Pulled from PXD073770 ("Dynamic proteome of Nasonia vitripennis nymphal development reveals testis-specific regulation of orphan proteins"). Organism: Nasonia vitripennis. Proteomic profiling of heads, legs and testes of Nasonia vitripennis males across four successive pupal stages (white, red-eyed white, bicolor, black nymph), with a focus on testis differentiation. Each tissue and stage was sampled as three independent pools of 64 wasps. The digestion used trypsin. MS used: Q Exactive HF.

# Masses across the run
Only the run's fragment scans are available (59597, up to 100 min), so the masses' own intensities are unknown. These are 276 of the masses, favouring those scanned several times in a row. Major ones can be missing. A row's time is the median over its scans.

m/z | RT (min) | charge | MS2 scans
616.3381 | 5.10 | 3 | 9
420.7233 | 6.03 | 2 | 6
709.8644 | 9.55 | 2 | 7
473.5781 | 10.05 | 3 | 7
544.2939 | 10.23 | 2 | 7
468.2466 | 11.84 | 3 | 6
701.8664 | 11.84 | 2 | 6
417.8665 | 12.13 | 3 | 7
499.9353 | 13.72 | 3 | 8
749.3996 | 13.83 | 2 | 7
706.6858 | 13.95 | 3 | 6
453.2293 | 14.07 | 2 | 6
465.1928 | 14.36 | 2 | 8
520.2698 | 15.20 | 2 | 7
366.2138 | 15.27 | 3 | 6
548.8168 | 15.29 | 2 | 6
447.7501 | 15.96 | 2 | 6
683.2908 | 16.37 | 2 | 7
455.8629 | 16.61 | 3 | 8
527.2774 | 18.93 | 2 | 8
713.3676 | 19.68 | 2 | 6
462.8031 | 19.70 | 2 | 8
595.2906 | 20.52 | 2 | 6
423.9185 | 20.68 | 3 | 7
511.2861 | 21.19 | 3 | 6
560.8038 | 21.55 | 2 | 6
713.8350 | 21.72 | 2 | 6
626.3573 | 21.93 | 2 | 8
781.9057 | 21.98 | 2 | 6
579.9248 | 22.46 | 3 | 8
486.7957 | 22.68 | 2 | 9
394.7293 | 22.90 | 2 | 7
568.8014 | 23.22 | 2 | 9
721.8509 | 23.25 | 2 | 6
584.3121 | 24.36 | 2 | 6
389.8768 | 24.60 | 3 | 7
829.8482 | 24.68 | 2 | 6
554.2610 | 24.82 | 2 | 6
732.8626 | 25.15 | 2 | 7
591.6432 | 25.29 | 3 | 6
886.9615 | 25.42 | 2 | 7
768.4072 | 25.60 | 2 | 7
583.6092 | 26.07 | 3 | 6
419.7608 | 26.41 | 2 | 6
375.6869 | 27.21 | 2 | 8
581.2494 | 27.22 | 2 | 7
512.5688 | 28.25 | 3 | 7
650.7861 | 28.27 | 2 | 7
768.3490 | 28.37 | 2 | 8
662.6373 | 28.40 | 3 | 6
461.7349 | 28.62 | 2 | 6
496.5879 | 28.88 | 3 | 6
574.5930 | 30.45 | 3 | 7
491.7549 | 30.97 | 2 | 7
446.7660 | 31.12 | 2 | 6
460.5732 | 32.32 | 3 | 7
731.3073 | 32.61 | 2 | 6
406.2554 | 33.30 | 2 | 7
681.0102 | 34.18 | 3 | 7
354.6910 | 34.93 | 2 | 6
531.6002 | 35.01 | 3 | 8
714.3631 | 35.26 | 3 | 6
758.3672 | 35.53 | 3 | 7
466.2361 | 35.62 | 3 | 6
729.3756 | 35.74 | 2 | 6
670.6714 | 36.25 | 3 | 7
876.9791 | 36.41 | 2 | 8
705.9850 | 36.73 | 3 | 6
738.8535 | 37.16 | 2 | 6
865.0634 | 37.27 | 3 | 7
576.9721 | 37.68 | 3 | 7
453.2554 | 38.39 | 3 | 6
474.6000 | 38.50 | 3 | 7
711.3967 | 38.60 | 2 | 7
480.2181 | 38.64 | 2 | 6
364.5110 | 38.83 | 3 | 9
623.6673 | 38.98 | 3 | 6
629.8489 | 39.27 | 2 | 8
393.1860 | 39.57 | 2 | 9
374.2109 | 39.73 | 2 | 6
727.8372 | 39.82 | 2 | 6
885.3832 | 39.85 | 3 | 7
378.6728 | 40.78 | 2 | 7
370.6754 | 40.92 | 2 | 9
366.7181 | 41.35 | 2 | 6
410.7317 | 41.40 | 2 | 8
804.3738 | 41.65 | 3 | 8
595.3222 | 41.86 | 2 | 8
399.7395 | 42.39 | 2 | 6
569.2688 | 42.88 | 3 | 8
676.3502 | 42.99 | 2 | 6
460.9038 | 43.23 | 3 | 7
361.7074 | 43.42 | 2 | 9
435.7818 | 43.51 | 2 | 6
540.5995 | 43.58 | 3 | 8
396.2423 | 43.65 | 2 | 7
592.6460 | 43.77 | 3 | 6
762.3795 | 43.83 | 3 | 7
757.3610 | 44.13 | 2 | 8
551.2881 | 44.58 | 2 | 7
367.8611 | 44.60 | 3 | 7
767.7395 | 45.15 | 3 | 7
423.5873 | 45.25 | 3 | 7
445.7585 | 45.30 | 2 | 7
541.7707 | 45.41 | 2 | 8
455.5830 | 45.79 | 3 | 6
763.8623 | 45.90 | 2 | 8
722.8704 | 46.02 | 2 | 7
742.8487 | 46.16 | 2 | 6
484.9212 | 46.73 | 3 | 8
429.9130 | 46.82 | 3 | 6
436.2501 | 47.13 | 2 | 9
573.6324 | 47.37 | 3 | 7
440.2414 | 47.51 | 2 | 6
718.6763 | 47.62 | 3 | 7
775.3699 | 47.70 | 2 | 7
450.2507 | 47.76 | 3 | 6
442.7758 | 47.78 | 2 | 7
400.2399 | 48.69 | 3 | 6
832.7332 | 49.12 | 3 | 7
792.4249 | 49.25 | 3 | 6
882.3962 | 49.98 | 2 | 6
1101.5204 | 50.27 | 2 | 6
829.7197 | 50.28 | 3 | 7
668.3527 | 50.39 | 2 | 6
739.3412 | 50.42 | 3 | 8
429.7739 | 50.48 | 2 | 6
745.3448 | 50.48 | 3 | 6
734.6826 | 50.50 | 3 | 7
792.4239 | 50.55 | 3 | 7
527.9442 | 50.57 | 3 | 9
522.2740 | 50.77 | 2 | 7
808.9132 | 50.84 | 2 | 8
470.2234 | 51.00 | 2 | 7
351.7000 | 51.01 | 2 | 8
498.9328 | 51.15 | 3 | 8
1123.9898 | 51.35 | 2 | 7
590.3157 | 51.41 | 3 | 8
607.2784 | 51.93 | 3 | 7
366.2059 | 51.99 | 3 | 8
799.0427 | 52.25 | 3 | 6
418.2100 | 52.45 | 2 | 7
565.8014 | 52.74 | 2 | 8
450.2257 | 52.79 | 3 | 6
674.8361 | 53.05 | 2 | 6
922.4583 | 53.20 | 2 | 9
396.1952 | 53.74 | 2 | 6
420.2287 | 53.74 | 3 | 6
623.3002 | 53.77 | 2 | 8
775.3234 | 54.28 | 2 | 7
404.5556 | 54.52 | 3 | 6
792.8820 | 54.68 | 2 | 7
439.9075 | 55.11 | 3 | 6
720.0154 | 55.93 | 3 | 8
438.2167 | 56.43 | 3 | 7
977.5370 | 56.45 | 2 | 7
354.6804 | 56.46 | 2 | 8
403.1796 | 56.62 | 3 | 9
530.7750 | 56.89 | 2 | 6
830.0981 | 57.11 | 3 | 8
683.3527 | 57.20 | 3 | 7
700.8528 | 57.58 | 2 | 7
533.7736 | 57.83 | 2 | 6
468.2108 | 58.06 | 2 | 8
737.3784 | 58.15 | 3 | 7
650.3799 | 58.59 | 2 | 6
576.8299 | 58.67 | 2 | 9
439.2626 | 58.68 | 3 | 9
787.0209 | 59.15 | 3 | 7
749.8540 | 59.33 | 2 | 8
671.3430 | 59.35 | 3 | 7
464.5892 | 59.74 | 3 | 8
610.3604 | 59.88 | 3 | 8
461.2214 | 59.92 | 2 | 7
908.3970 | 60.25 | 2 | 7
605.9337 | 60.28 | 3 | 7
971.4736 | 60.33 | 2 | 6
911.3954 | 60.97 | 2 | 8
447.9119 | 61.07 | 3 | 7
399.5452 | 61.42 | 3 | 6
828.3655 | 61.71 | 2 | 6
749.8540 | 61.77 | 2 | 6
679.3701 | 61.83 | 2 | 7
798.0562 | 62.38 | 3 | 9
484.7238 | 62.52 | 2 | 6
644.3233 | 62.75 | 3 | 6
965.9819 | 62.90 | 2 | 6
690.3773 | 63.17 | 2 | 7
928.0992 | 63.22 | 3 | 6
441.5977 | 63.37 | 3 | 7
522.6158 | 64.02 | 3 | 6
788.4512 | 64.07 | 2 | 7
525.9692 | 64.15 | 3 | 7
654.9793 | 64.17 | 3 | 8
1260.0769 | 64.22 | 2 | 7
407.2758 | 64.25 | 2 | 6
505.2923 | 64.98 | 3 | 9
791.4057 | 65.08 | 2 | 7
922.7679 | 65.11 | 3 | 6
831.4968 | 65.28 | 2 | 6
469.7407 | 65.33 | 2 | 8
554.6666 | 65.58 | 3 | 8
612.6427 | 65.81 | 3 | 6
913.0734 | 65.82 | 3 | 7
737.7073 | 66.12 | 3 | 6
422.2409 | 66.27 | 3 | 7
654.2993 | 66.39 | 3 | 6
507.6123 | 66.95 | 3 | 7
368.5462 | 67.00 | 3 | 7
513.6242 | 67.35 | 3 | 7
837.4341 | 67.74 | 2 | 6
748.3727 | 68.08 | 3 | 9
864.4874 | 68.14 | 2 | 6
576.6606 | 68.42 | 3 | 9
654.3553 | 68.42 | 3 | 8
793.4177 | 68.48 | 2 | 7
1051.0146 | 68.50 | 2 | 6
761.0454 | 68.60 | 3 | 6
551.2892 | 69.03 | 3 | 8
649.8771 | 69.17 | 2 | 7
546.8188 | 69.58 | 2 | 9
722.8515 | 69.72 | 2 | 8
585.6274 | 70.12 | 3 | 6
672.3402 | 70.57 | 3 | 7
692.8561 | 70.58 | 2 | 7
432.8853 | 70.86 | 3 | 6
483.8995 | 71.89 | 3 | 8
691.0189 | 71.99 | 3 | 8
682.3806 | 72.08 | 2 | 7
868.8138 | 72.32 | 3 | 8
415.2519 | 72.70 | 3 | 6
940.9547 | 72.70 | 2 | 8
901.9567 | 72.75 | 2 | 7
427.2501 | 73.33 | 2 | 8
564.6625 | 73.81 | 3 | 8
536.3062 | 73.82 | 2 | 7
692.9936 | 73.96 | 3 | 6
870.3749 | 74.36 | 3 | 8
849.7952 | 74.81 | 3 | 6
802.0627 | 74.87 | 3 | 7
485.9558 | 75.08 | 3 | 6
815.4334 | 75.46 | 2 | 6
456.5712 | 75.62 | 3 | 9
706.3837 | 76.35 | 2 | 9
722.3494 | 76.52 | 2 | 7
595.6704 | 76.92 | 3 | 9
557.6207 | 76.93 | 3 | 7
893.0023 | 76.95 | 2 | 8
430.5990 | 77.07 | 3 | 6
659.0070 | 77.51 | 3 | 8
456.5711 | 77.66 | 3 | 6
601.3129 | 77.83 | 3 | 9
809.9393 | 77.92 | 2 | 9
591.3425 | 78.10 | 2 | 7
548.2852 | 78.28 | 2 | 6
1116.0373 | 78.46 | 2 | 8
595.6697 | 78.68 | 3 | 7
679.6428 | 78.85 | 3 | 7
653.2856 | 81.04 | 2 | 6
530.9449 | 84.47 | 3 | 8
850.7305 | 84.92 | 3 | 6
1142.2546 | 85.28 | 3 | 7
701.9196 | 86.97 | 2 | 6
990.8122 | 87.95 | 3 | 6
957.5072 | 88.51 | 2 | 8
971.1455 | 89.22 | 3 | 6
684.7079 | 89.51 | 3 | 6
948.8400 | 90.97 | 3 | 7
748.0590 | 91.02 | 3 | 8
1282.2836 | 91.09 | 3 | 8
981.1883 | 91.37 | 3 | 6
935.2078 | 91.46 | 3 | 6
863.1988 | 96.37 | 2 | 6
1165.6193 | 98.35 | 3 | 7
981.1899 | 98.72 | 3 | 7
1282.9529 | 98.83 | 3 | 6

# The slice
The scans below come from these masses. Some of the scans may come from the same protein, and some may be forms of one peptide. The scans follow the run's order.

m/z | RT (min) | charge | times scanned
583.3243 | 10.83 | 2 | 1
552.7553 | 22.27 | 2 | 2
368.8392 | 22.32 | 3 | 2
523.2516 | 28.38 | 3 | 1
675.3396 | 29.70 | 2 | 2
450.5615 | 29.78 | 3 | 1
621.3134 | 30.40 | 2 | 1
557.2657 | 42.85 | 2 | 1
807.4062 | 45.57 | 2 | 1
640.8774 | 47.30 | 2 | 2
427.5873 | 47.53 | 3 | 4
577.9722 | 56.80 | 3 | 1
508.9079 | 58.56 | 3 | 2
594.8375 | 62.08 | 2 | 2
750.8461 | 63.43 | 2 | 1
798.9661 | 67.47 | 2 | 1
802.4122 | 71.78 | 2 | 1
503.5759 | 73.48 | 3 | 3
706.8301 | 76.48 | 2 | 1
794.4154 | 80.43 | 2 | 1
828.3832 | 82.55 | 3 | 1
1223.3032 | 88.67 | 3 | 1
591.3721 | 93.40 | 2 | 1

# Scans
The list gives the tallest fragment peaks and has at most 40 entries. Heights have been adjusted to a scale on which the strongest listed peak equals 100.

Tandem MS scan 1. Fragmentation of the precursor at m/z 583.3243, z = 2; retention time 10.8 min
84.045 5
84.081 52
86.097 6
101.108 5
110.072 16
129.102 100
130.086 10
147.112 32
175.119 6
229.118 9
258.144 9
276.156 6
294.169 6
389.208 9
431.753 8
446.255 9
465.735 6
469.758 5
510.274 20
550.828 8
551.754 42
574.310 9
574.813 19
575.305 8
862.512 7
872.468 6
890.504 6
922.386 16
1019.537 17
Peptide call: HRIGQQGLEK (99%)
Protein: Serine protease K12H4.7 (A0A7M7QNF4)
Annotated peaks:
84.045 5 immonium E-H2O
84.081 52 immonium K-NH3
86.097 6 immonium L/I
101.108 5 immonium K
110.072 16 immonium H
129.102 100 y1-H2O
130.086 10 y1-NH3
147.112 32 y1
175.119 6 none
229.118 9 none
258.144 9 y2-H2O
276.156 6 y2
294.169 6 b2
389.208 9 b7^2
431.753 8 none
446.255 9 y4
465.735 6 none
469.758 5 none
510.274 20 b9^2
550.828 8 none
551.754 42 none
574.310 9 y5
574.813 19 prec-NH3^2
575.305 8 b5-NH3
862.512 7 none
872.468 6 y8
890.504 6 b8
922.386 16 none
1019.537 17 b9

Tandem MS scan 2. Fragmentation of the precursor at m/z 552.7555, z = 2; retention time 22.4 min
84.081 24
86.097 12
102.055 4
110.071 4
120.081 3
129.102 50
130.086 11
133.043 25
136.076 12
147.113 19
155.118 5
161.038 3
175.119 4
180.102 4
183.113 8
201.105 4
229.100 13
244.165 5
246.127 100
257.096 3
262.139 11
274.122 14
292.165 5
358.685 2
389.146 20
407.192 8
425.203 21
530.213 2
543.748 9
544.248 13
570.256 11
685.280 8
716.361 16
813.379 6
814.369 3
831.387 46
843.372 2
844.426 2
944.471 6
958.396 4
Peptide call: C[Carbamidomethyl]LDYKYDK (99%)
Protein: Serine protease K12H4.7 (A0A7M7QNF4)
Annotated peaks:
84.081 24 immonium K-NH3
86.097 12 immonium L/I
102.055 4 none
110.071 4 none
120.081 3 none
129.102 50 y1-H2O
130.086 11 y1-NH3
133.043 25 a1
136.076 12 immonium Y
147.113 19 y1
155.118 5 none
161.038 3 none
175.119 4 none
180.102 4 none
183.113 8 none
201.105 4 none
229.100 13 none
244.165 5 none
246.127 100 a2
257.096 3 none
262.139 11 y2
274.122 14 b2
292.165 5 YK internal
358.685 2 y5^2
389.146 20 b3
407.192 8 y3-H2O
425.203 21 y3
530.213 2 none
543.748 9 prec-H2O^2
544.248 13 none
570.256 11 DYKY internal
685.280 8 none
716.361 16 y5
813.379 6 y6-H2O
814.369 3 none
831.387 46 y6
843.372 2 b6
844.426 2 none
944.471 6 y7
958.396 4 b7

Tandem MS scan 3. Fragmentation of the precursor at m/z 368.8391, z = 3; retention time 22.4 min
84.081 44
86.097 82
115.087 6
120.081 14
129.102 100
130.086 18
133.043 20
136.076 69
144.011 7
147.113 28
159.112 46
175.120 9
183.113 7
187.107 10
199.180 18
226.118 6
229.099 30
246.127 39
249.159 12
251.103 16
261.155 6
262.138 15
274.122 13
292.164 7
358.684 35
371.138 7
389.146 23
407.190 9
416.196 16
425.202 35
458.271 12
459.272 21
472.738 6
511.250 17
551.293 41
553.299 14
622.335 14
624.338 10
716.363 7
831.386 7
Same neutral mass as scan 2, at another charge and at about the same time. Shared peaks include scan 2's b2, b3, y1, y2, y3, y5, y5^2 and y6.
Peptide call: C[Carbamidomethyl]LDYKYDK (99%)
Protein: Serine protease K12H4.7 (A0A7M7QNF4)
Annotated peaks:
84.081 44 immonium K-NH3
86.097 82 immonium L/I
115.087 6 none
120.081 14 none
129.102 100 y1-H2O
130.086 18 y1-NH3
133.043 20 a1
136.076 69 immonium Y
144.011 7 none
147.113 28 y1
159.112 46 none
175.120 9 none
183.113 7 none
187.107 10 none
199.180 18 none
226.118 6 none
229.099 30 none
246.127 39 a2
249.159 12 none
251.103 16 none
261.155 6 none
262.138 15 y2
274.122 13 b2
292.164 7 YK internal
358.684 35 y5^2
371.138 7 b3-H2O
389.146 23 b3
407.190 9 y3-H2O
416.196 16 y6^2
425.202 35 y3
458.271 12 none
459.272 21 none
472.738 6 y7^2
511.250 17 none
551.293 41 none
553.299 14 y4
622.335 14 none
624.338 10 none
716.363 7 y5
831.386 7 y6

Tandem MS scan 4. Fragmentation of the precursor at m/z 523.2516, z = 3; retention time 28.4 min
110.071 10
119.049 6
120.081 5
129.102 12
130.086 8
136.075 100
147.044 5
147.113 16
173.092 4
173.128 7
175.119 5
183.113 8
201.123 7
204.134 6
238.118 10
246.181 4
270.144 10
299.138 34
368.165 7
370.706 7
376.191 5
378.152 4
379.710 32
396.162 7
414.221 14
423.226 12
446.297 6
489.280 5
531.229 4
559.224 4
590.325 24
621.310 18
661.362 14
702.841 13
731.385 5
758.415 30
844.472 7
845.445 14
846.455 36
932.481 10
Peptide call: YYGNSHPTSDLSVK (90%)
Protein: Serine protease K12H4.7 (A0A7M7QNF4)
Annotated peaks:
110.071 10 immonium H
119.049 6 none
120.081 5 none
129.102 12 y1-H2O
130.086 8 y1-NH3
136.075 100 immonium Y
147.044 5 none
147.113 16 y1
173.092 4 none
173.128 7 none
175.119 5 none
183.113 8 none
201.123 7 none
204.134 6 none
238.118 10 none
246.181 4 y2
270.144 10 none
299.138 34 a2
368.165 7 none
370.706 7 none
376.191 5 none
378.152 4 none
379.710 32 none
396.162 7 GNSH internal
414.221 14 none
423.226 12 none
446.297 6 y4
489.280 5 none
531.229 4 none
559.224 4 none
590.325 24 none
621.310 18 y12^2
661.362 14 none
702.841 13 y13^2
731.385 5 none
758.415 30 none
844.472 7 none
845.445 14 none
846.455 36 y8
932.481 10 none
Probable second peptide in the scan: LSSPATLNSR, 2+, precursor 523.28. Ions: y1 175.119, b2 201.123, y3 376.191, y4 489.280, y5 590.325, y6 661.362, y7 758.415, y8 845.445, y9 932.481

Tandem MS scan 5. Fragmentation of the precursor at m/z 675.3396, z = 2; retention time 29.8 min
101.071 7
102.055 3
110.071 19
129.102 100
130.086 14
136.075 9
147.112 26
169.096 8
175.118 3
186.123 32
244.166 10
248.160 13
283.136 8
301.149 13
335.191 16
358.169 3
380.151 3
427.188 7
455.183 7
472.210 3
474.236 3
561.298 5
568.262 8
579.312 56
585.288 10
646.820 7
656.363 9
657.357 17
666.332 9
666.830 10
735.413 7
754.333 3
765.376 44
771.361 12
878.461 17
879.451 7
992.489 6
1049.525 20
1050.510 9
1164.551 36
Peptide call: GKDGNLGEPFSTK (99%)
Protein: Serine protease K12H4.7 (A0A7M7QNF4)
Annotated peaks:
101.071 7 none
102.055 3 immonium E
110.071 19 none
129.102 100 y1-H2O
130.086 14 y1-NH3
136.075 9 none
147.112 26 y1
169.096 8 b2-NH3
175.118 3 none
186.123 32 b2
244.166 10 none
248.160 13 y2
283.136 8 b3-H2O
301.149 13 b3
335.191 16 y3
358.169 3 b4
380.151 3 none
427.188 7 none
455.183 7 b5-NH3
472.210 3 b5
474.236 3 none
561.298 5 y5-H2O
568.262 8 none
579.312 56 y5
585.288 10 none
646.820 7 y12^2
656.363 9 none
657.357 17 none
666.332 9 prec-H2O^2
666.830 10 prec-H2O^2+i
735.413 7 none
754.333 3 b8-NH3
765.376 44 y7
771.361 12 b8
878.461 17 y8
879.451 7 none
992.489 6 none
1049.525 20 y10
1050.510 9 none
1164.551 36 y11

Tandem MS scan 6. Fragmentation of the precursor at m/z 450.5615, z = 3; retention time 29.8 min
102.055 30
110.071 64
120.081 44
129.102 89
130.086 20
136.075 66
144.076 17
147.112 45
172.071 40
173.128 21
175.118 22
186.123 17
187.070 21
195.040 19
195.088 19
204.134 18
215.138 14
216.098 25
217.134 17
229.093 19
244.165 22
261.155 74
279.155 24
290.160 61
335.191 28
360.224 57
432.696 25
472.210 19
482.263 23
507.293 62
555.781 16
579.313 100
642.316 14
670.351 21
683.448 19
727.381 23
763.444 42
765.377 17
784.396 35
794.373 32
The same neutral mass as scan 5, at another charge and at about the same time. Shared peaks include scan 5's b2, b5, y1, y3, y5 and y7.
Peptide call: GKDGNLGEPFSTK (99%)
Protein: Serine protease K12H4.7 (A0A7M7QNF4)
Annotated peaks:
102.055 30 immonium E
110.071 64 none
120.081 44 immonium F
129.102 89 y1-H2O
130.086 20 y1-NH3
136.075 66 none
144.076 17 none
147.112 45 y1
172.071 40 none
173.128 21 none
175.118 22 none
186.123 17 b2
187.070 21 none
195.040 19 none
195.088 19 none
204.134 18 none
215.138 14 none
216.098 25 none
217.134 17 none
229.093 19 none
244.165 22 none
261.155 74 none
279.155 24 none
290.160 61 y5^2
335.191 28 y3
360.224 57 none
432.696 25 none
472.210 19 b5
482.263 23 y4
507.293 62 none
555.781 16 none
579.313 100 y5
642.316 14 b7
670.351 21 none
683.448 19 none
727.381 23 none
763.444 42 none
765.377 17 y7
784.396 35 none
794.373 32 none

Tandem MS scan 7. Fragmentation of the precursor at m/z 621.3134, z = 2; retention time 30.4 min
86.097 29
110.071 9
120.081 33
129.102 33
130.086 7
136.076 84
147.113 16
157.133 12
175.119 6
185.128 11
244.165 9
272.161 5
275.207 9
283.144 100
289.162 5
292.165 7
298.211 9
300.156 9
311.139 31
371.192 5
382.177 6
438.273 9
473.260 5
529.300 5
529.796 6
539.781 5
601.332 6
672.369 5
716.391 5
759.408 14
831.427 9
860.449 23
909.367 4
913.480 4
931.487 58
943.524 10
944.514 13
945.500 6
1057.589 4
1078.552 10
Peptide call: YFATSAYYKK (99%)
Protein: Serine protease K12H4.7 (A0A7M7QNF4)
Annotated peaks:
86.097 29 none
110.071 9 none
120.081 33 immonium F
129.102 33 y1-H2O
130.086 7 y1-NH3
136.076 84 immonium Y
147.113 16 y1
157.133 12 none
175.119 6 none
185.128 11 none
244.165 9 none
272.161 5 none
275.207 9 y2
283.144 100 a2
289.162 5 none
292.165 7 YK internal
298.211 9 none
300.156 9 none
311.139 31 b2
371.192 5 none
382.177 6 b3
438.273 9 y3
473.260 5 none
529.300 5 none
529.796 6 none
539.781 5 y9^2
601.332 6 y4
672.369 5 y5
716.391 5 none
759.408 14 y6
831.427 9 none
860.449 23 y7
909.367 4 none
913.480 4 y8-H2O
931.487 58 y8
943.524 10 none
944.514 13 none
945.500 6 none
1057.589 4 none
1078.552 10 y9

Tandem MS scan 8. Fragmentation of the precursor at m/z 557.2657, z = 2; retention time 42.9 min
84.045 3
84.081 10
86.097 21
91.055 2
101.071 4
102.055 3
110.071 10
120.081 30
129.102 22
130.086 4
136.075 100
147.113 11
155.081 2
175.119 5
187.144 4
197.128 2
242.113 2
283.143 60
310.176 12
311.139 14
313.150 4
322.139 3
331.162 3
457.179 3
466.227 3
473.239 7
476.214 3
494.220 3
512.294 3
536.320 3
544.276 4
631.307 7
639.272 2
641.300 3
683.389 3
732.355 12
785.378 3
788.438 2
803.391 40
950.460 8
Relative to scan 7, the neutral mass is about 128.10 Da lighter. Shared peaks include scan 7's b2 and y1. Moved by the same mass: that scan's y3 to 310.176 (y2 here), y4 to 473.239 (y3 here), y5 to 544.276 (y4 here), y6 to 631.307 (y5 here), y7 to 732.355 (y6 here).
Peptide call: YFATSAYYK (99%)
Protein: Serine protease K12H4.7 (A0A7M7QNF4)
Annotated peaks:
84.045 3 none
84.081 10 immonium K-NH3
86.097 21 none
91.055 2 none
101.071 4 none
102.055 3 none
110.071 10 none
120.081 30 immonium F
129.102 22 y1-H2O
130.086 4 y1-NH3
136.075 100 immonium Y
147.113 11 y1
155.081 2 none
175.119 5 none
187.144 4 none
197.128 2 none
242.113 2 none
283.143 60 a2
310.176 12 y2
311.139 14 b2
313.150 4 none
322.139 3 SAY internal
331.162 3 ATSA internal
457.179 3 none
466.227 3 none
473.239 7 y3
476.214 3 none
494.220 3 none
512.294 3 none
536.320 3 none
544.276 4 y4
631.307 7 y5
639.272 2 none
641.300 3 none
683.389 3 none
732.355 12 y6
785.378 3 y7-H2O
788.438 2 none
803.391 40 y7
950.460 8 y8

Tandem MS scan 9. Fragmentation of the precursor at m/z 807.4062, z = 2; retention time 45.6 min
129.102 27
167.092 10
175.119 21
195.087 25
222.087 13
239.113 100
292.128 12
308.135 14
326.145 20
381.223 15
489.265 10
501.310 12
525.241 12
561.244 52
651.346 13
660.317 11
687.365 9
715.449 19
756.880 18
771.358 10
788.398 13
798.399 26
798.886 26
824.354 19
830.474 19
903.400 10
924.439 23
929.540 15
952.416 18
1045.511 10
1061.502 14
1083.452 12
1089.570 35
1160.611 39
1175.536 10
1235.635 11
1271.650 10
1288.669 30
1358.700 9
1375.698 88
Peptide call: THSQAC[Carbamidomethyl]VDTIAAAIR (99%)
Protein: Serine protease K12H4.7 (A0A7M7QNF4)
Annotated peaks:
129.102 27 none
167.092 10 none
175.119 21 y1
195.087 25 none
222.087 13 none
239.113 100 b2
292.128 12 none
308.135 14 b3-H2O
326.145 20 b3
381.223 15 none
489.265 10 none
501.310 12 y5
525.241 12 b5
561.244 52 none
651.346 13 none
660.317 11 none
687.365 9 none
715.449 19 y7
756.880 18 y14^2
771.358 10 none
788.398 13 none
798.399 26 prec-H2O^2
798.886 26 prec-NH3^2
824.354 19 none
830.474 19 y8
903.400 10 none
924.439 23 none
929.540 15 y9
952.416 18 none
1045.511 10 none
1061.502 14 none
1083.452 12 none
1089.570 35 y10
1160.611 39 y11
1175.536 10 none
1235.635 11 none
1271.650 10 y12-NH3
1288.669 30 y12
1358.700 9 none
1375.698 88 y13

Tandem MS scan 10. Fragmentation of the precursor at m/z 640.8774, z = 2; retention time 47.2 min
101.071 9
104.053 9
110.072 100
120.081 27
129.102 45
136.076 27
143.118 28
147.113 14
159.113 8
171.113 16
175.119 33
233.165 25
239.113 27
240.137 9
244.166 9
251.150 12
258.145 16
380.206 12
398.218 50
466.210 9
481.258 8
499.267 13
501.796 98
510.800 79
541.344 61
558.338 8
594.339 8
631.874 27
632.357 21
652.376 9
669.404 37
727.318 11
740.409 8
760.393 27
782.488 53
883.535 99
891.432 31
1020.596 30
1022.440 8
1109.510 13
Peptide call: FLHTLQPGVIR (99%)
Protein: Serine protease K12H4.7 (A0A7M7QNF4)
Annotated peaks:
101.071 9 immonium Q
104.053 9 none
110.072 100 immonium H
120.081 27 immonium F
129.102 45 none
136.076 27 none
143.118 28 none
147.113 14 none
159.113 8 none
171.113 16 none
175.119 33 y1
233.165 25 a2
239.113 27 HT internal
240.137 9 none
244.166 9 none
251.150 12 LH internal
258.145 16 none
380.206 12 b3-H2O
398.218 50 b3
466.210 9 none
481.258 8 b4-H2O
499.267 13 b4
501.796 98 y9-H2O^2
510.800 79 y9^2
541.344 61 y5
558.338 8 y10-H2O^2
594.339 8 b5-H2O
631.874 27 prec-H2O^2
632.357 21 prec-NH3^2
652.376 9 y6-NH3
669.404 37 y6
727.318 11 none
740.409 8 b6
760.393 27 none
782.488 53 y7
883.535 99 y8
891.432 31 none
1020.596 30 y9
1022.440 8 none
1109.510 13 none

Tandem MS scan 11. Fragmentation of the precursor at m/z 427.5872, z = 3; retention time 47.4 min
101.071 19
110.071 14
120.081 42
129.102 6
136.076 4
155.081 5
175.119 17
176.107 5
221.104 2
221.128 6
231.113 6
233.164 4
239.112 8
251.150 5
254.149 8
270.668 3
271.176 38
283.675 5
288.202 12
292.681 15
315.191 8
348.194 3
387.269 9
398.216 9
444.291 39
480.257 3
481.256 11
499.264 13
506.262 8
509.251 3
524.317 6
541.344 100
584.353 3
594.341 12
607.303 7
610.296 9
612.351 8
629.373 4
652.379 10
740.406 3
Same neutral mass as scan 10, in a different charge state and at about the same time. Shared peaks include that scan's b3, b4, b6, y1 and y5.
Peptide call: FLHTLQPGVIR (99%)
Protein: Serine protease K12H4.7 (A0A7M7QNF4)
Annotated peaks:
101.071 19 immonium Q
110.071 14 immonium H
120.081 42 immonium F
129.102 6 none
136.076 4 none
155.081 5 PG internal
175.119 17 y1
176.107 5 none
221.104 2 HT-H2O internal
221.128 6 none
231.113 6 none
233.164 4 a2
239.112 8 HT internal
251.150 5 LH internal
254.149 8 PGV internal
270.668 3 none
271.176 38 y5^2
283.675 5 none
288.202 12 y2
292.681 15 none
315.191 8 none
348.194 3 none
387.269 9 y3
398.216 9 b3
444.291 39 y4
480.257 3 HTLQ internal
481.256 11 b4-H2O
499.264 13 b4
506.262 8 none
509.251 3 none
524.317 6 y5-NH3
541.344 100 y5
584.353 3 a5
594.341 12 b5-H2O
607.303 7 none
610.296 9 none
612.351 8 b5
629.373 4 none
652.379 10 y6-NH3
740.406 3 b6

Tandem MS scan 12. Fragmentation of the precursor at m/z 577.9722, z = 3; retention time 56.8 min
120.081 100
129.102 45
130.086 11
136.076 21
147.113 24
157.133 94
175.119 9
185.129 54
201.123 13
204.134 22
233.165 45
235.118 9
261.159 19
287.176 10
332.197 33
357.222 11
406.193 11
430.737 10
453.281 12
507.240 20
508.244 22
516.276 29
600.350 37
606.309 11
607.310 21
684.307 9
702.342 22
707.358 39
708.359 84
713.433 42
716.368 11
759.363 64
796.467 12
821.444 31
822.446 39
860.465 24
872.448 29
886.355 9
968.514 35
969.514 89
Peptide call: KGGPIFLM[Oxidation]IGGEGPASGK (99%)
Protein: Serine protease K12H4.7 (A0A7M7QNF4)
Annotated peaks:
120.081 100 immonium F
129.102 45 y1-H2O
130.086 11 y1-NH3
136.076 21 none
147.113 24 y1
157.133 94 none
175.119 9 none
185.129 54 none
201.123 13 none
204.134 22 y2
233.165 45 none
235.118 9 none
261.159 19 none
287.176 10 none
332.197 33 none
357.222 11 b7^2
406.193 11 none
430.737 10 b8^2
453.281 12 b5
507.240 20 none
508.244 22 none
516.276 29 y6
600.350 37 b6
606.309 11 none
607.310 21 none
684.307 9 none
702.342 22 y8
707.358 39 none
708.359 84 none
713.433 42 b7
716.368 11 none
759.363 64 y9
796.467 12 b8-CH4SO
821.444 31 none
822.446 39 none
860.465 24 b8
872.448 29 y10
886.355 9 none
968.514 35 none
969.514 89 none

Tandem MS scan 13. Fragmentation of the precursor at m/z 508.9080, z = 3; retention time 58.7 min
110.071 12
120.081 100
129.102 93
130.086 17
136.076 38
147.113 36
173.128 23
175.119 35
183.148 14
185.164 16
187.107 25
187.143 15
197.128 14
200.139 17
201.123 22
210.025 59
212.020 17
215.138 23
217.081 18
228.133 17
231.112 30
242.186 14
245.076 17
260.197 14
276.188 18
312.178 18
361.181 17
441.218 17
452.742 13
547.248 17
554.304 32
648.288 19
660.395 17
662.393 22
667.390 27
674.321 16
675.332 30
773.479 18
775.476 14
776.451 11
Peptide call: QFGAM[Oxidation]C[Carbamidomethyl]FLLEHR (90%)
Protein: Serine protease K12H4.7 (A0A7M7QNF4)
Annotated peaks:
110.071 12 immonium H
120.081 100 immonium F
129.102 93 none
130.086 17 none
136.076 38 none
147.113 36 none
173.128 23 none
175.119 35 y1
183.148 14 none
185.164 16 none
187.107 25 none
187.143 15 none
197.128 14 none
200.139 17 none
201.123 22 none
210.025 59 none
212.020 17 none
215.138 23 none
217.081 18 none
228.133 17 none
231.112 30 none
242.186 14 none
245.076 17 none
260.197 14 none
276.188 18 none
312.178 18 y2
361.181 17 none
441.218 17 y3
452.742 13 none
547.248 17 none
554.304 32 y4
648.288 19 none
660.395 17 none
662.393 22 none
667.390 27 y5
674.321 16 none
675.332 30 none
773.479 18 none
775.476 14 none
776.451 11 none

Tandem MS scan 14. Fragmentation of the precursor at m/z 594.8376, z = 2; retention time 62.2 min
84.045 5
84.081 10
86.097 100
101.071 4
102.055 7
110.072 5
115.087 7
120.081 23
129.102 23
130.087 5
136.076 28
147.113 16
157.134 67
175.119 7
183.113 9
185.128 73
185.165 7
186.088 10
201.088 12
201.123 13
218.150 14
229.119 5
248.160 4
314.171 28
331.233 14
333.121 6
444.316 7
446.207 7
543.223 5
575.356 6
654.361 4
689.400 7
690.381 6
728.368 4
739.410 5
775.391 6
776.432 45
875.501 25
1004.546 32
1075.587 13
Peptide call: LAEVSNMLLAK (99%)
Protein: Serine protease K12H4.7 (A0A7M7QNF4)
Annotated peaks:
84.045 5 immonium E-H2O
84.081 10 immonium K-NH3
86.097 100 immonium L/I
101.071 4 none
102.055 7 immonium E
110.072 5 none
115.087 7 none
120.081 23 none
129.102 23 y1-H2O
130.087 5 y1-NH3
136.076 28 none
147.113 16 y1
157.134 67 a2
175.119 7 none
183.113 9 none
185.128 73 b2
185.165 7 none
186.088 10 none
201.088 12 AE internal
201.123 13 y2-NH3
218.150 14 y2
229.119 5 EV internal
248.160 4 none
314.171 28 b3
331.233 14 y3
333.121 6 SNM internal
444.316 7 y4
446.207 7 SNML internal
543.223 5 none
575.356 6 y5
654.361 4 none
689.400 7 y6
690.381 6 none
728.368 4 none
739.410 5 none
775.391 6 none
776.432 45 y7
875.501 25 y8
1004.546 32 y9
1075.587 13 y10

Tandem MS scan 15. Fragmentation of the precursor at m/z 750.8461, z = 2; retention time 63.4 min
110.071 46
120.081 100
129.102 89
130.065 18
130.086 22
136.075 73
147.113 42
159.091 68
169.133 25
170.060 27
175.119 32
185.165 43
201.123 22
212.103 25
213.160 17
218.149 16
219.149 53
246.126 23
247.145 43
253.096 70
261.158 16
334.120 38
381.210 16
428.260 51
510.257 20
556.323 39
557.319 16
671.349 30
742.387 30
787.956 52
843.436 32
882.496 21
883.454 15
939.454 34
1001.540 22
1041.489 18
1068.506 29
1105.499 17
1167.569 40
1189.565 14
Peptide call: WM[Oxidation]VEGQMIEYAK (99%)
Protein: Serine protease K12H4.7 (A0A7M7QNF4)
Annotated peaks:
110.071 46 none
120.081 100 none
129.102 89 y1-H2O
130.065 18 none
130.086 22 y1-NH3
136.075 73 immonium Y
147.113 42 y1
159.091 68 immonium W
169.133 25 none
170.060 27 none
175.119 32 none
185.165 43 none
201.123 22 y2-NH3
212.103 25 none
213.160 17 none
218.149 16 y2
219.149 53 none
246.126 23 none
247.145 43 none
253.096 70 none
261.158 16 none
334.120 38 b2
381.210 16 y3
428.260 51 none
510.257 20 y4
556.323 39 none
557.319 16 none
671.349 30 none
742.387 30 none
787.956 52 none
843.436 32 none
882.496 21 none
883.454 15 none
939.454 34 y8
1001.540 22 none
1041.489 18 none
1068.506 29 y9
1105.499 17 none
1167.569 40 y10
1189.565 14 none

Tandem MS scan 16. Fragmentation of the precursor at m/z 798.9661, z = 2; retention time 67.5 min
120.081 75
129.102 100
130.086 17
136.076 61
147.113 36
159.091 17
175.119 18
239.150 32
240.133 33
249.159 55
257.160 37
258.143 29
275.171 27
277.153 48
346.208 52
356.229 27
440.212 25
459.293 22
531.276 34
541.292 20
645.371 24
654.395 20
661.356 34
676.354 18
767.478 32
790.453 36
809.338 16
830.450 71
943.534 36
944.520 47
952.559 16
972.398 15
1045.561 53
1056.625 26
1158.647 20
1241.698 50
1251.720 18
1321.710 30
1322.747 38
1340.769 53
Peptide call: KQVGQLIGQWLAQK (99%)
Protein: Serine protease K12H4.7 (A0A7M7QNF4)
Annotated peaks:
120.081 75 none
129.102 100 y1-H2O
130.086 17 y1-NH3
136.076 61 none
147.113 36 y1
159.091 17 immonium W
175.119 18 none
239.150 32 b2-H2O
240.133 33 b2-NH3
249.159 55 none
257.160 37 b2
258.143 29 y2-NH3
275.171 27 y2
277.153 48 none
346.208 52 y3
356.229 27 b3
440.212 25 none
459.293 22 y4
531.276 34 none
541.292 20 none
645.371 24 y5
654.395 20 b6
661.356 34 none
676.354 18 none
767.478 32 b7
790.453 36 prec-NH3^2
809.338 16 none
830.450 71 y7
943.534 36 y8
944.520 47 none
952.559 16 b9
972.398 15 none
1045.561 53 none
1056.625 26 y9
1158.647 20 none
1241.698 50 y11
1251.720 18 b11
1321.710 30 none
1322.747 38 b12
1340.769 53 y12
Probable second peptide in the scan: YIYLTGLLDRNEK, 2+, precursor 799.43. Ions: b2 277.153, y8 944.520, y9 1045.561, y10 1158.647, y11 1321.710

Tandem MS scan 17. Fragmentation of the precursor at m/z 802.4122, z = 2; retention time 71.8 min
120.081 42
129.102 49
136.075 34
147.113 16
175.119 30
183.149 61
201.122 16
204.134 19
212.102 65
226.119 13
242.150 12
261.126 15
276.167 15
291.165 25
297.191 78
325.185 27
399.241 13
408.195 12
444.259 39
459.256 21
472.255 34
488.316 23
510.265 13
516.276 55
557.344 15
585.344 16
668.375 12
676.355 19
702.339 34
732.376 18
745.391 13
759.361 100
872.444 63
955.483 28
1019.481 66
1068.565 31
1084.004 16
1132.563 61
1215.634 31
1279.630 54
Against scan 12, the neutral mass is about 128.08 Da lighter. Shared peaks include scan 12's y1, y2, y6, y8, y9 and y10. Moved by the same mass: that scan's b6 to 472.255 (b5 here), b7 to 585.344 (b6 here), b8 to 732.376 (b7 here).
Peptide call: GGPIFLM[Oxidation]IGGEGPASGK (99%)
Protein: Serine protease K12H4.7 (A0A7M7QNF4)
Annotated peaks:
120.081 42 immonium F
129.102 49 y1-H2O
136.075 34 none
147.113 16 y1
175.119 30 none
183.149 61 none
201.122 16 none
204.134 19 y2
212.102 65 b3
226.119 13 GPA internal
242.150 12 none
261.126 15 LM[Oxidation] internal
276.167 15 none
291.165 25 y3
297.191 78 a4
325.185 27 b4
399.241 13 none
408.195 12 FLM[Oxidation] internal
444.259 39 a5
459.256 21 y5
472.255 34 b5
488.316 23 none
510.265 13 none
516.276 55 y6
557.344 15 a6
585.344 16 b6
668.375 12 b7-CH4SO
676.355 19 none
702.339 34 y8
732.376 18 b7
745.391 13 y15^2
759.361 100 y9
872.444 63 y10
955.483 28 y11-CH4SO
1019.481 66 y11
1068.565 31 y12-CH4SO
1084.004 16 none
1132.563 61 y12
1215.634 31 y13-CH4SO
1279.630 54 y13

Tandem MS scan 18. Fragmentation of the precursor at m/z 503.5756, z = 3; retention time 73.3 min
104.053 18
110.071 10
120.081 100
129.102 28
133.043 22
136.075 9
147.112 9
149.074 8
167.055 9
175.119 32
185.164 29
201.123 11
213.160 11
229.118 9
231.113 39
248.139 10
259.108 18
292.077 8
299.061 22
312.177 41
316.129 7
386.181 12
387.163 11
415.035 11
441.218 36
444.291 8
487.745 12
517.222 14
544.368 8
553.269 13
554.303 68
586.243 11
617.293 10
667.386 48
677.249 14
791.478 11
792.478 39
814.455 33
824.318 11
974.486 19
Relative to scan 13, the neutral mass is about 16.00 Da lighter. Recurring here: scan 13's y1, y2, y3, y4 and y5.
Peptide call: QFGAMC[Carbamidomethyl]FLLEHR (99%)
Protein: Serine protease K12H4.7 (A0A7M7QNF4)
Annotated peaks:
104.053 18 immonium M
110.071 10 immonium H
120.081 100 immonium F
129.102 28 none
133.043 22 immonium C(cam)
136.075 9 none
147.112 9 none
149.074 8 none
167.055 9 none
175.119 32 y1
185.164 29 none
201.123 11 none
213.160 11 none
229.118 9 none
231.113 39 none
248.139 10 a2
259.108 18 b2-NH3
292.077 8 MC[Carbamidomethyl] internal
299.061 22 none
312.177 41 y2
316.129 7 b3-NH3
386.181 12 b4-H2O
387.163 11 b4-NH3
415.035 11 none
441.218 36 y3
444.291 8 none
487.745 12 y7^2
517.222 14 b5-H2O
544.368 8 none
553.269 13 y8^2
554.303 68 y4
586.243 11 none
617.293 10 y10^2
667.386 48 y5
677.249 14 b6-H2O
791.478 11 none
792.478 39 none
814.455 33 y6
824.318 11 b7-H2O
974.486 19 y7

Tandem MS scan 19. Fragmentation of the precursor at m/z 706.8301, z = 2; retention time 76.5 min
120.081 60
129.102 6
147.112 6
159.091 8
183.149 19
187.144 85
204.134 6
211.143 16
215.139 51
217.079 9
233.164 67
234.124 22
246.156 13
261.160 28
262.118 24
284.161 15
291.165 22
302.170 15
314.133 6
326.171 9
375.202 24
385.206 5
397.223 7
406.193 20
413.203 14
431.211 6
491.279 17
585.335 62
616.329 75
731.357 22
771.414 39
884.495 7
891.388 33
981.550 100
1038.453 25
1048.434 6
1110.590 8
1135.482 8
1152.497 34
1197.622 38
Peptide call: LFNFC[Carbamidomethyl]DPIDSGK (99%)
Protein: Serine protease K12H4.7 (A0A7M7QNF4)
Annotated peaks:
120.081 60 immonium F
129.102 6 y1-H2O
147.112 6 y1
159.091 8 none
183.149 19 PI-CO internal
187.144 85 none
204.134 6 y2
211.143 16 PI internal
215.139 51 none
217.079 9 none
233.164 67 a2
234.124 22 FN-CO internal
246.156 13 none
261.160 28 b2
262.118 24 FN internal
284.161 15 none
291.165 22 y3
302.170 15 none
314.133 6 none
326.171 9 DPI internal
375.202 24 b3
385.206 5 none
397.223 7 none
406.193 20 y4
413.203 14 PIDS internal
431.211 6 none
491.279 17 none
585.335 62 none
616.329 75 y6
731.357 22 y7
771.414 39 none
884.495 7 none
891.388 33 y8
981.550 100 none
1038.453 25 y9
1048.434 6 none
1110.590 8 none
1135.482 8 none
1152.497 34 y10
1197.622 38 none
Probable second peptide in the scan: TLSEPIWPIEAR, 2+, precursor 706.38. Ions: b2 215.139, y2 246.156, b3 302.170, b4 431.211, y5 585.335, y6 771.414, y7 884.495, y8 981.550, y9 1110.590, y10 1197.622

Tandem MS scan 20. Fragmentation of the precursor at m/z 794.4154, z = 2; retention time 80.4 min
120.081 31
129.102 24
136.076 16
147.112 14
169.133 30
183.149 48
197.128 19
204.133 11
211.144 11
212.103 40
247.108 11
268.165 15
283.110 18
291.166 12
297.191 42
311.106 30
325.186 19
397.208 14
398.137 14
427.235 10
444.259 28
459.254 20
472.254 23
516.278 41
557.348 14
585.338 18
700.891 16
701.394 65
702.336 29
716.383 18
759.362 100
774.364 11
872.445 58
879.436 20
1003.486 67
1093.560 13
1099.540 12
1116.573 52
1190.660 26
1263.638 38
Compared with scan 17, the neutral mass is about 15.99 Da lighter. The peaks in common include scan 17's y1, y2, y3, y5, y6, y8, y9 and y10. Shifted by that mass: that scan's b7 to 716.383, y11 to 1003.486, y12 to 1116.573, y13 to 1263.638.
Peptide call: GGPIFLMIGGEGPASGK (99%)
Protein: Serine protease K12H4.7 (A0A7M7QNF4)
Annotated peaks:
120.081 31 immonium F
129.102 24 y1-H2O
136.076 16 none
147.112 14 y1
169.133 30 none
183.149 48 PI-CO internal
197.128 19 none
204.133 11 y2
211.144 11 PI internal
212.103 40 b3
247.108 11 none
268.165 15 GPI internal
283.110 18 none
291.166 12 y3
297.191 42 a4
311.106 30 none
325.186 19 b4
397.208 14 none
398.137 14 none
427.235 10 none
444.259 28 a5
459.254 20 y5
472.254 23 b5
516.278 41 y6
557.348 14 a6
585.338 18 b6
700.891 16 none
701.394 65 none
702.336 29 y8
716.383 18 b7
759.362 100 y9
774.364 11 none
872.445 58 y10
879.436 20 none
1003.486 67 y11
1093.560 13 none
1099.540 12 y12-NH3
1116.573 52 y12
1190.660 26 none
1263.638 38 y13

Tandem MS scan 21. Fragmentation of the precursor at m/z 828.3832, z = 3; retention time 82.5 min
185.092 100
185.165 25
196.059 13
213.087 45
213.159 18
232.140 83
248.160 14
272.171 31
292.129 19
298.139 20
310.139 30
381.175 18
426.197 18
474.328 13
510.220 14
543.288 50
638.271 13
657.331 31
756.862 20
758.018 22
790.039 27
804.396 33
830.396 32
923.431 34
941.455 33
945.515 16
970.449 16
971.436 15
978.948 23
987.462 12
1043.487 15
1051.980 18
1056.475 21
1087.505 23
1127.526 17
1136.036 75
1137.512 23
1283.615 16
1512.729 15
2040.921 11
Peptide call: DPPAEQWFTQNLDHFNPVDGR (99%)
Protein: Serine protease K12H4.7 (A0A7M7QNF4)
Annotated peaks:
185.092 100 a2
185.165 25 none
196.059 13 none
213.087 45 b2
213.159 18 none
232.140 83 y2
248.160 14 none
272.171 31 none
292.129 19 b3-H2O
298.139 20 PAE internal
310.139 30 b3
381.175 18 b4
426.197 18 PAEQ internal
474.328 13 none
510.220 14 b5
543.288 50 y5
638.271 13 b6
657.331 31 y6
756.862 20 y13^2
758.018 22 none
790.039 27 y20^3
804.396 33 y7
830.396 32 y14^2
923.431 34 y15^2
941.455 33 y8
945.515 16 none
970.449 16 none
971.436 15 b8
978.948 23 y16-NH3^2
987.462 12 y16^2
1043.487 15 y17-NH3^2
1051.980 18 y17^2
1056.475 21 y9
1087.505 23 y18^2
1127.526 17 y19-NH3^2
1136.036 75 y19^2
1137.512 23 none
1283.615 16 y11
1512.729 15 y13
2040.921 11 none

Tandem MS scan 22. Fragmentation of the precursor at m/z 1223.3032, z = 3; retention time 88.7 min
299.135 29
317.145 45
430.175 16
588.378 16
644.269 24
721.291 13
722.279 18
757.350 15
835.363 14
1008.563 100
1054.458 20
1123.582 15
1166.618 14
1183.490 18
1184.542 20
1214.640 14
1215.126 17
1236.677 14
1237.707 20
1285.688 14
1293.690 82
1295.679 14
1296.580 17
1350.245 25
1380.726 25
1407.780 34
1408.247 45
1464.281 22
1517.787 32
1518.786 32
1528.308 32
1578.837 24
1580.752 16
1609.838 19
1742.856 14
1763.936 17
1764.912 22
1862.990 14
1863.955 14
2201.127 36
Peptide call: TNTMYGALDLPNIVSNVVFVHGSIDPWHALGVTK via the M+2 peak (90%)
Protein: Serine protease K12H4.7 (A0A7M7QNF4)
Annotated peaks:
299.135 29 b3-H2O
317.145 45 b3
430.175 16 b4-H2O
588.378 16 y6
644.269 24 none
721.291 13 b7-H2O
722.279 18 b7-NH3
757.350 15 none
835.363 14 b8-NH3
1008.563 100 y9
1054.458 20 none
1123.582 15 y10
1166.618 14 none
1183.490 18 none
1184.542 20 none
1214.640 14 none
1215.126 17 none
1236.677 14 y11
1237.707 20 none
1285.688 14 none
1293.690 82 y24^2
1295.679 14 none
1296.580 17 none
1350.245 25 y25^2
1380.726 25 y13
1407.780 34 none
1408.247 45 none
1464.281 22 y27^2
1517.787 32 y14
1518.786 32 y14+i
1528.308 32 y29^2
1578.837 24 none
1580.752 16 none
1609.838 19 y30^2
1742.856 14 none
1763.936 17 y16
1764.912 22 none
1862.990 14 y17
1863.955 14 none
2201.127 36 none

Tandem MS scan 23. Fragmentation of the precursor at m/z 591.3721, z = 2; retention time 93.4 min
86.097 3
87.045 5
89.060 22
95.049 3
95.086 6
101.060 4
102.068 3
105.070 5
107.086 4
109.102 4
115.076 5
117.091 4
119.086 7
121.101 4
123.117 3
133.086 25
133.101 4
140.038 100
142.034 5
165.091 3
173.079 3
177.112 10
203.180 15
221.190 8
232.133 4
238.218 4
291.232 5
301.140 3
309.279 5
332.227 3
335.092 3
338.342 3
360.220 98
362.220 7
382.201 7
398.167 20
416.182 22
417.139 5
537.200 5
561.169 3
Peptide call: AFRRLLHIR (60%); alternatively none of these (40%)
Protein: G-protein coupled receptors family 1 profile domain-containing protein (A0A7M7HBG9), if the peptide is right
Annotated peaks:
86.097 3 immonium L/I
87.045 5 none
89.060 22 none
95.049 3 none
95.086 6 none
101.060 4 none
102.068 3 none
105.070 5 none
107.086 4 none
109.102 4 none
115.076 5 none
117.091 4 none
119.086 7 none
121.101 4 none
123.117 3 none
133.086 25 none
133.101 4 none
140.038 100 none
142.034 5 none
165.091 3 none
173.079 3 none
177.112 10 none
203.180 15 none
221.190 8 none
232.133 4 none
238.218 4 none
291.232 5 none
301.140 3 none
309.279 5 none
332.227 3 none
335.092 3 none
338.342 3 none
360.220 98 none
362.220 7 none
382.201 7 none
398.167 20 none
416.182 22 none
417.139 5 none
537.200 5 none
561.169 3 none

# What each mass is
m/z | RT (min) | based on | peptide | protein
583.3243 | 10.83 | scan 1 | HRIGQQGLEK | Serine protease K12H4.7 (A0A7M7QNF4)
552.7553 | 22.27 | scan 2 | C[Carbamidomethyl]LDYKYDK | Serine protease K12H4.7 (A0A7M7QNF4)
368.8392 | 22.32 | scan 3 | C[Carbamidomethyl]LDYKYDK | Serine protease K12H4.7 (A0A7M7QNF4)
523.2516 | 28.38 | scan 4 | YYGNSHPTSDLSVK | Serine protease K12H4.7 (A0A7M7QNF4)
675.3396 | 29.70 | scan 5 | GKDGNLGEPFSTK | Serine protease K12H4.7 (A0A7M7QNF4)
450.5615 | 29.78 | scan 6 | GKDGNLGEPFSTK | Serine protease K12H4.7 (A0A7M7QNF4)
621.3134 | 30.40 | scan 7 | YFATSAYYKK | Serine protease K12H4.7 (A0A7M7QNF4)
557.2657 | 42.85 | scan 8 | YFATSAYYK | Serine protease K12H4.7 (A0A7M7QNF4)
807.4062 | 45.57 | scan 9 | THSQAC[Carbamidomethyl]VDTIAAAIR | Serine protease K12H4.7 (A0A7M7QNF4)
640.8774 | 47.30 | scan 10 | FLHTLQPGVIR | Serine protease K12H4.7 (A0A7M7QNF4)
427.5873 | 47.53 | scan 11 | FLHTLQPGVIR | Serine protease K12H4.7 (A0A7M7QNF4)
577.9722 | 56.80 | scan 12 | KGGPIFLM[Oxidation]IGGEGPASGK | Serine protease K12H4.7 (A0A7M7QNF4)
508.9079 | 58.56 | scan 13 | QFGAM[Oxidation]C[Carbamidomethyl]FLLEHR | Serine protease K12H4.7 (A0A7M7QNF4)
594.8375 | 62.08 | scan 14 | LAEVSNMLLAK | Serine protease K12H4.7 (A0A7M7QNF4)
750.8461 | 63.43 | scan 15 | WM[Oxidation]VEGQMIEYAK | Serine protease K12H4.7 (A0A7M7QNF4)
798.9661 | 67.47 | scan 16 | KQVGQLIGQWLAQK | Serine protease K12H4.7 (A0A7M7QNF4)
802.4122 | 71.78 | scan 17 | GGPIFLM[Oxidation]IGGEGPASGK | Serine protease K12H4.7 (A0A7M7QNF4)
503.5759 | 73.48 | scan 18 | QFGAMC[Carbamidomethyl]FLLEHR | Serine protease K12H4.7 (A0A7M7QNF4)
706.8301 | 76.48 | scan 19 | LFNFC[Carbamidomethyl]DPIDSGK | Serine protease K12H4.7 (A0A7M7QNF4)
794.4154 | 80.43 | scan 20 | GGPIFLMIGGEGPASGK | Serine protease K12H4.7 (A0A7M7QNF4)
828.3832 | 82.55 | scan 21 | DPPAEQWFTQNLDHFNPVDGR | Serine protease K12H4.7 (A0A7M7QNF4)
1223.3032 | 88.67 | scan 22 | TNTMYGALDLPNIVSNVVFVHGSIDPWHALGVTK via the M+2 peak | Serine protease K12H4.7 (A0A7M7QNF4)
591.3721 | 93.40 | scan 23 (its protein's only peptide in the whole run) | AFRRLLHIR (uncertain) | G-protein coupled receptors family 1 profile domain-containing protein (A0A7M7HBG9), if the peptide is right (rests on one peptide)

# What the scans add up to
- Scans 1, 2, 3, 4, 5, 6, 7, 8, 9, 10, 11, 12, 13, 14, 15, 16, 17, 18, 19, 20, 21 and 22: 17 peptides of Serine protease K12H4.7 (A0A7M7QNF4). These scans cover residues 28-40, 43-63, 69-133, 218-232, 240-261, 315-325, 330-337, 400-444 and 480-493 of its 493 residues.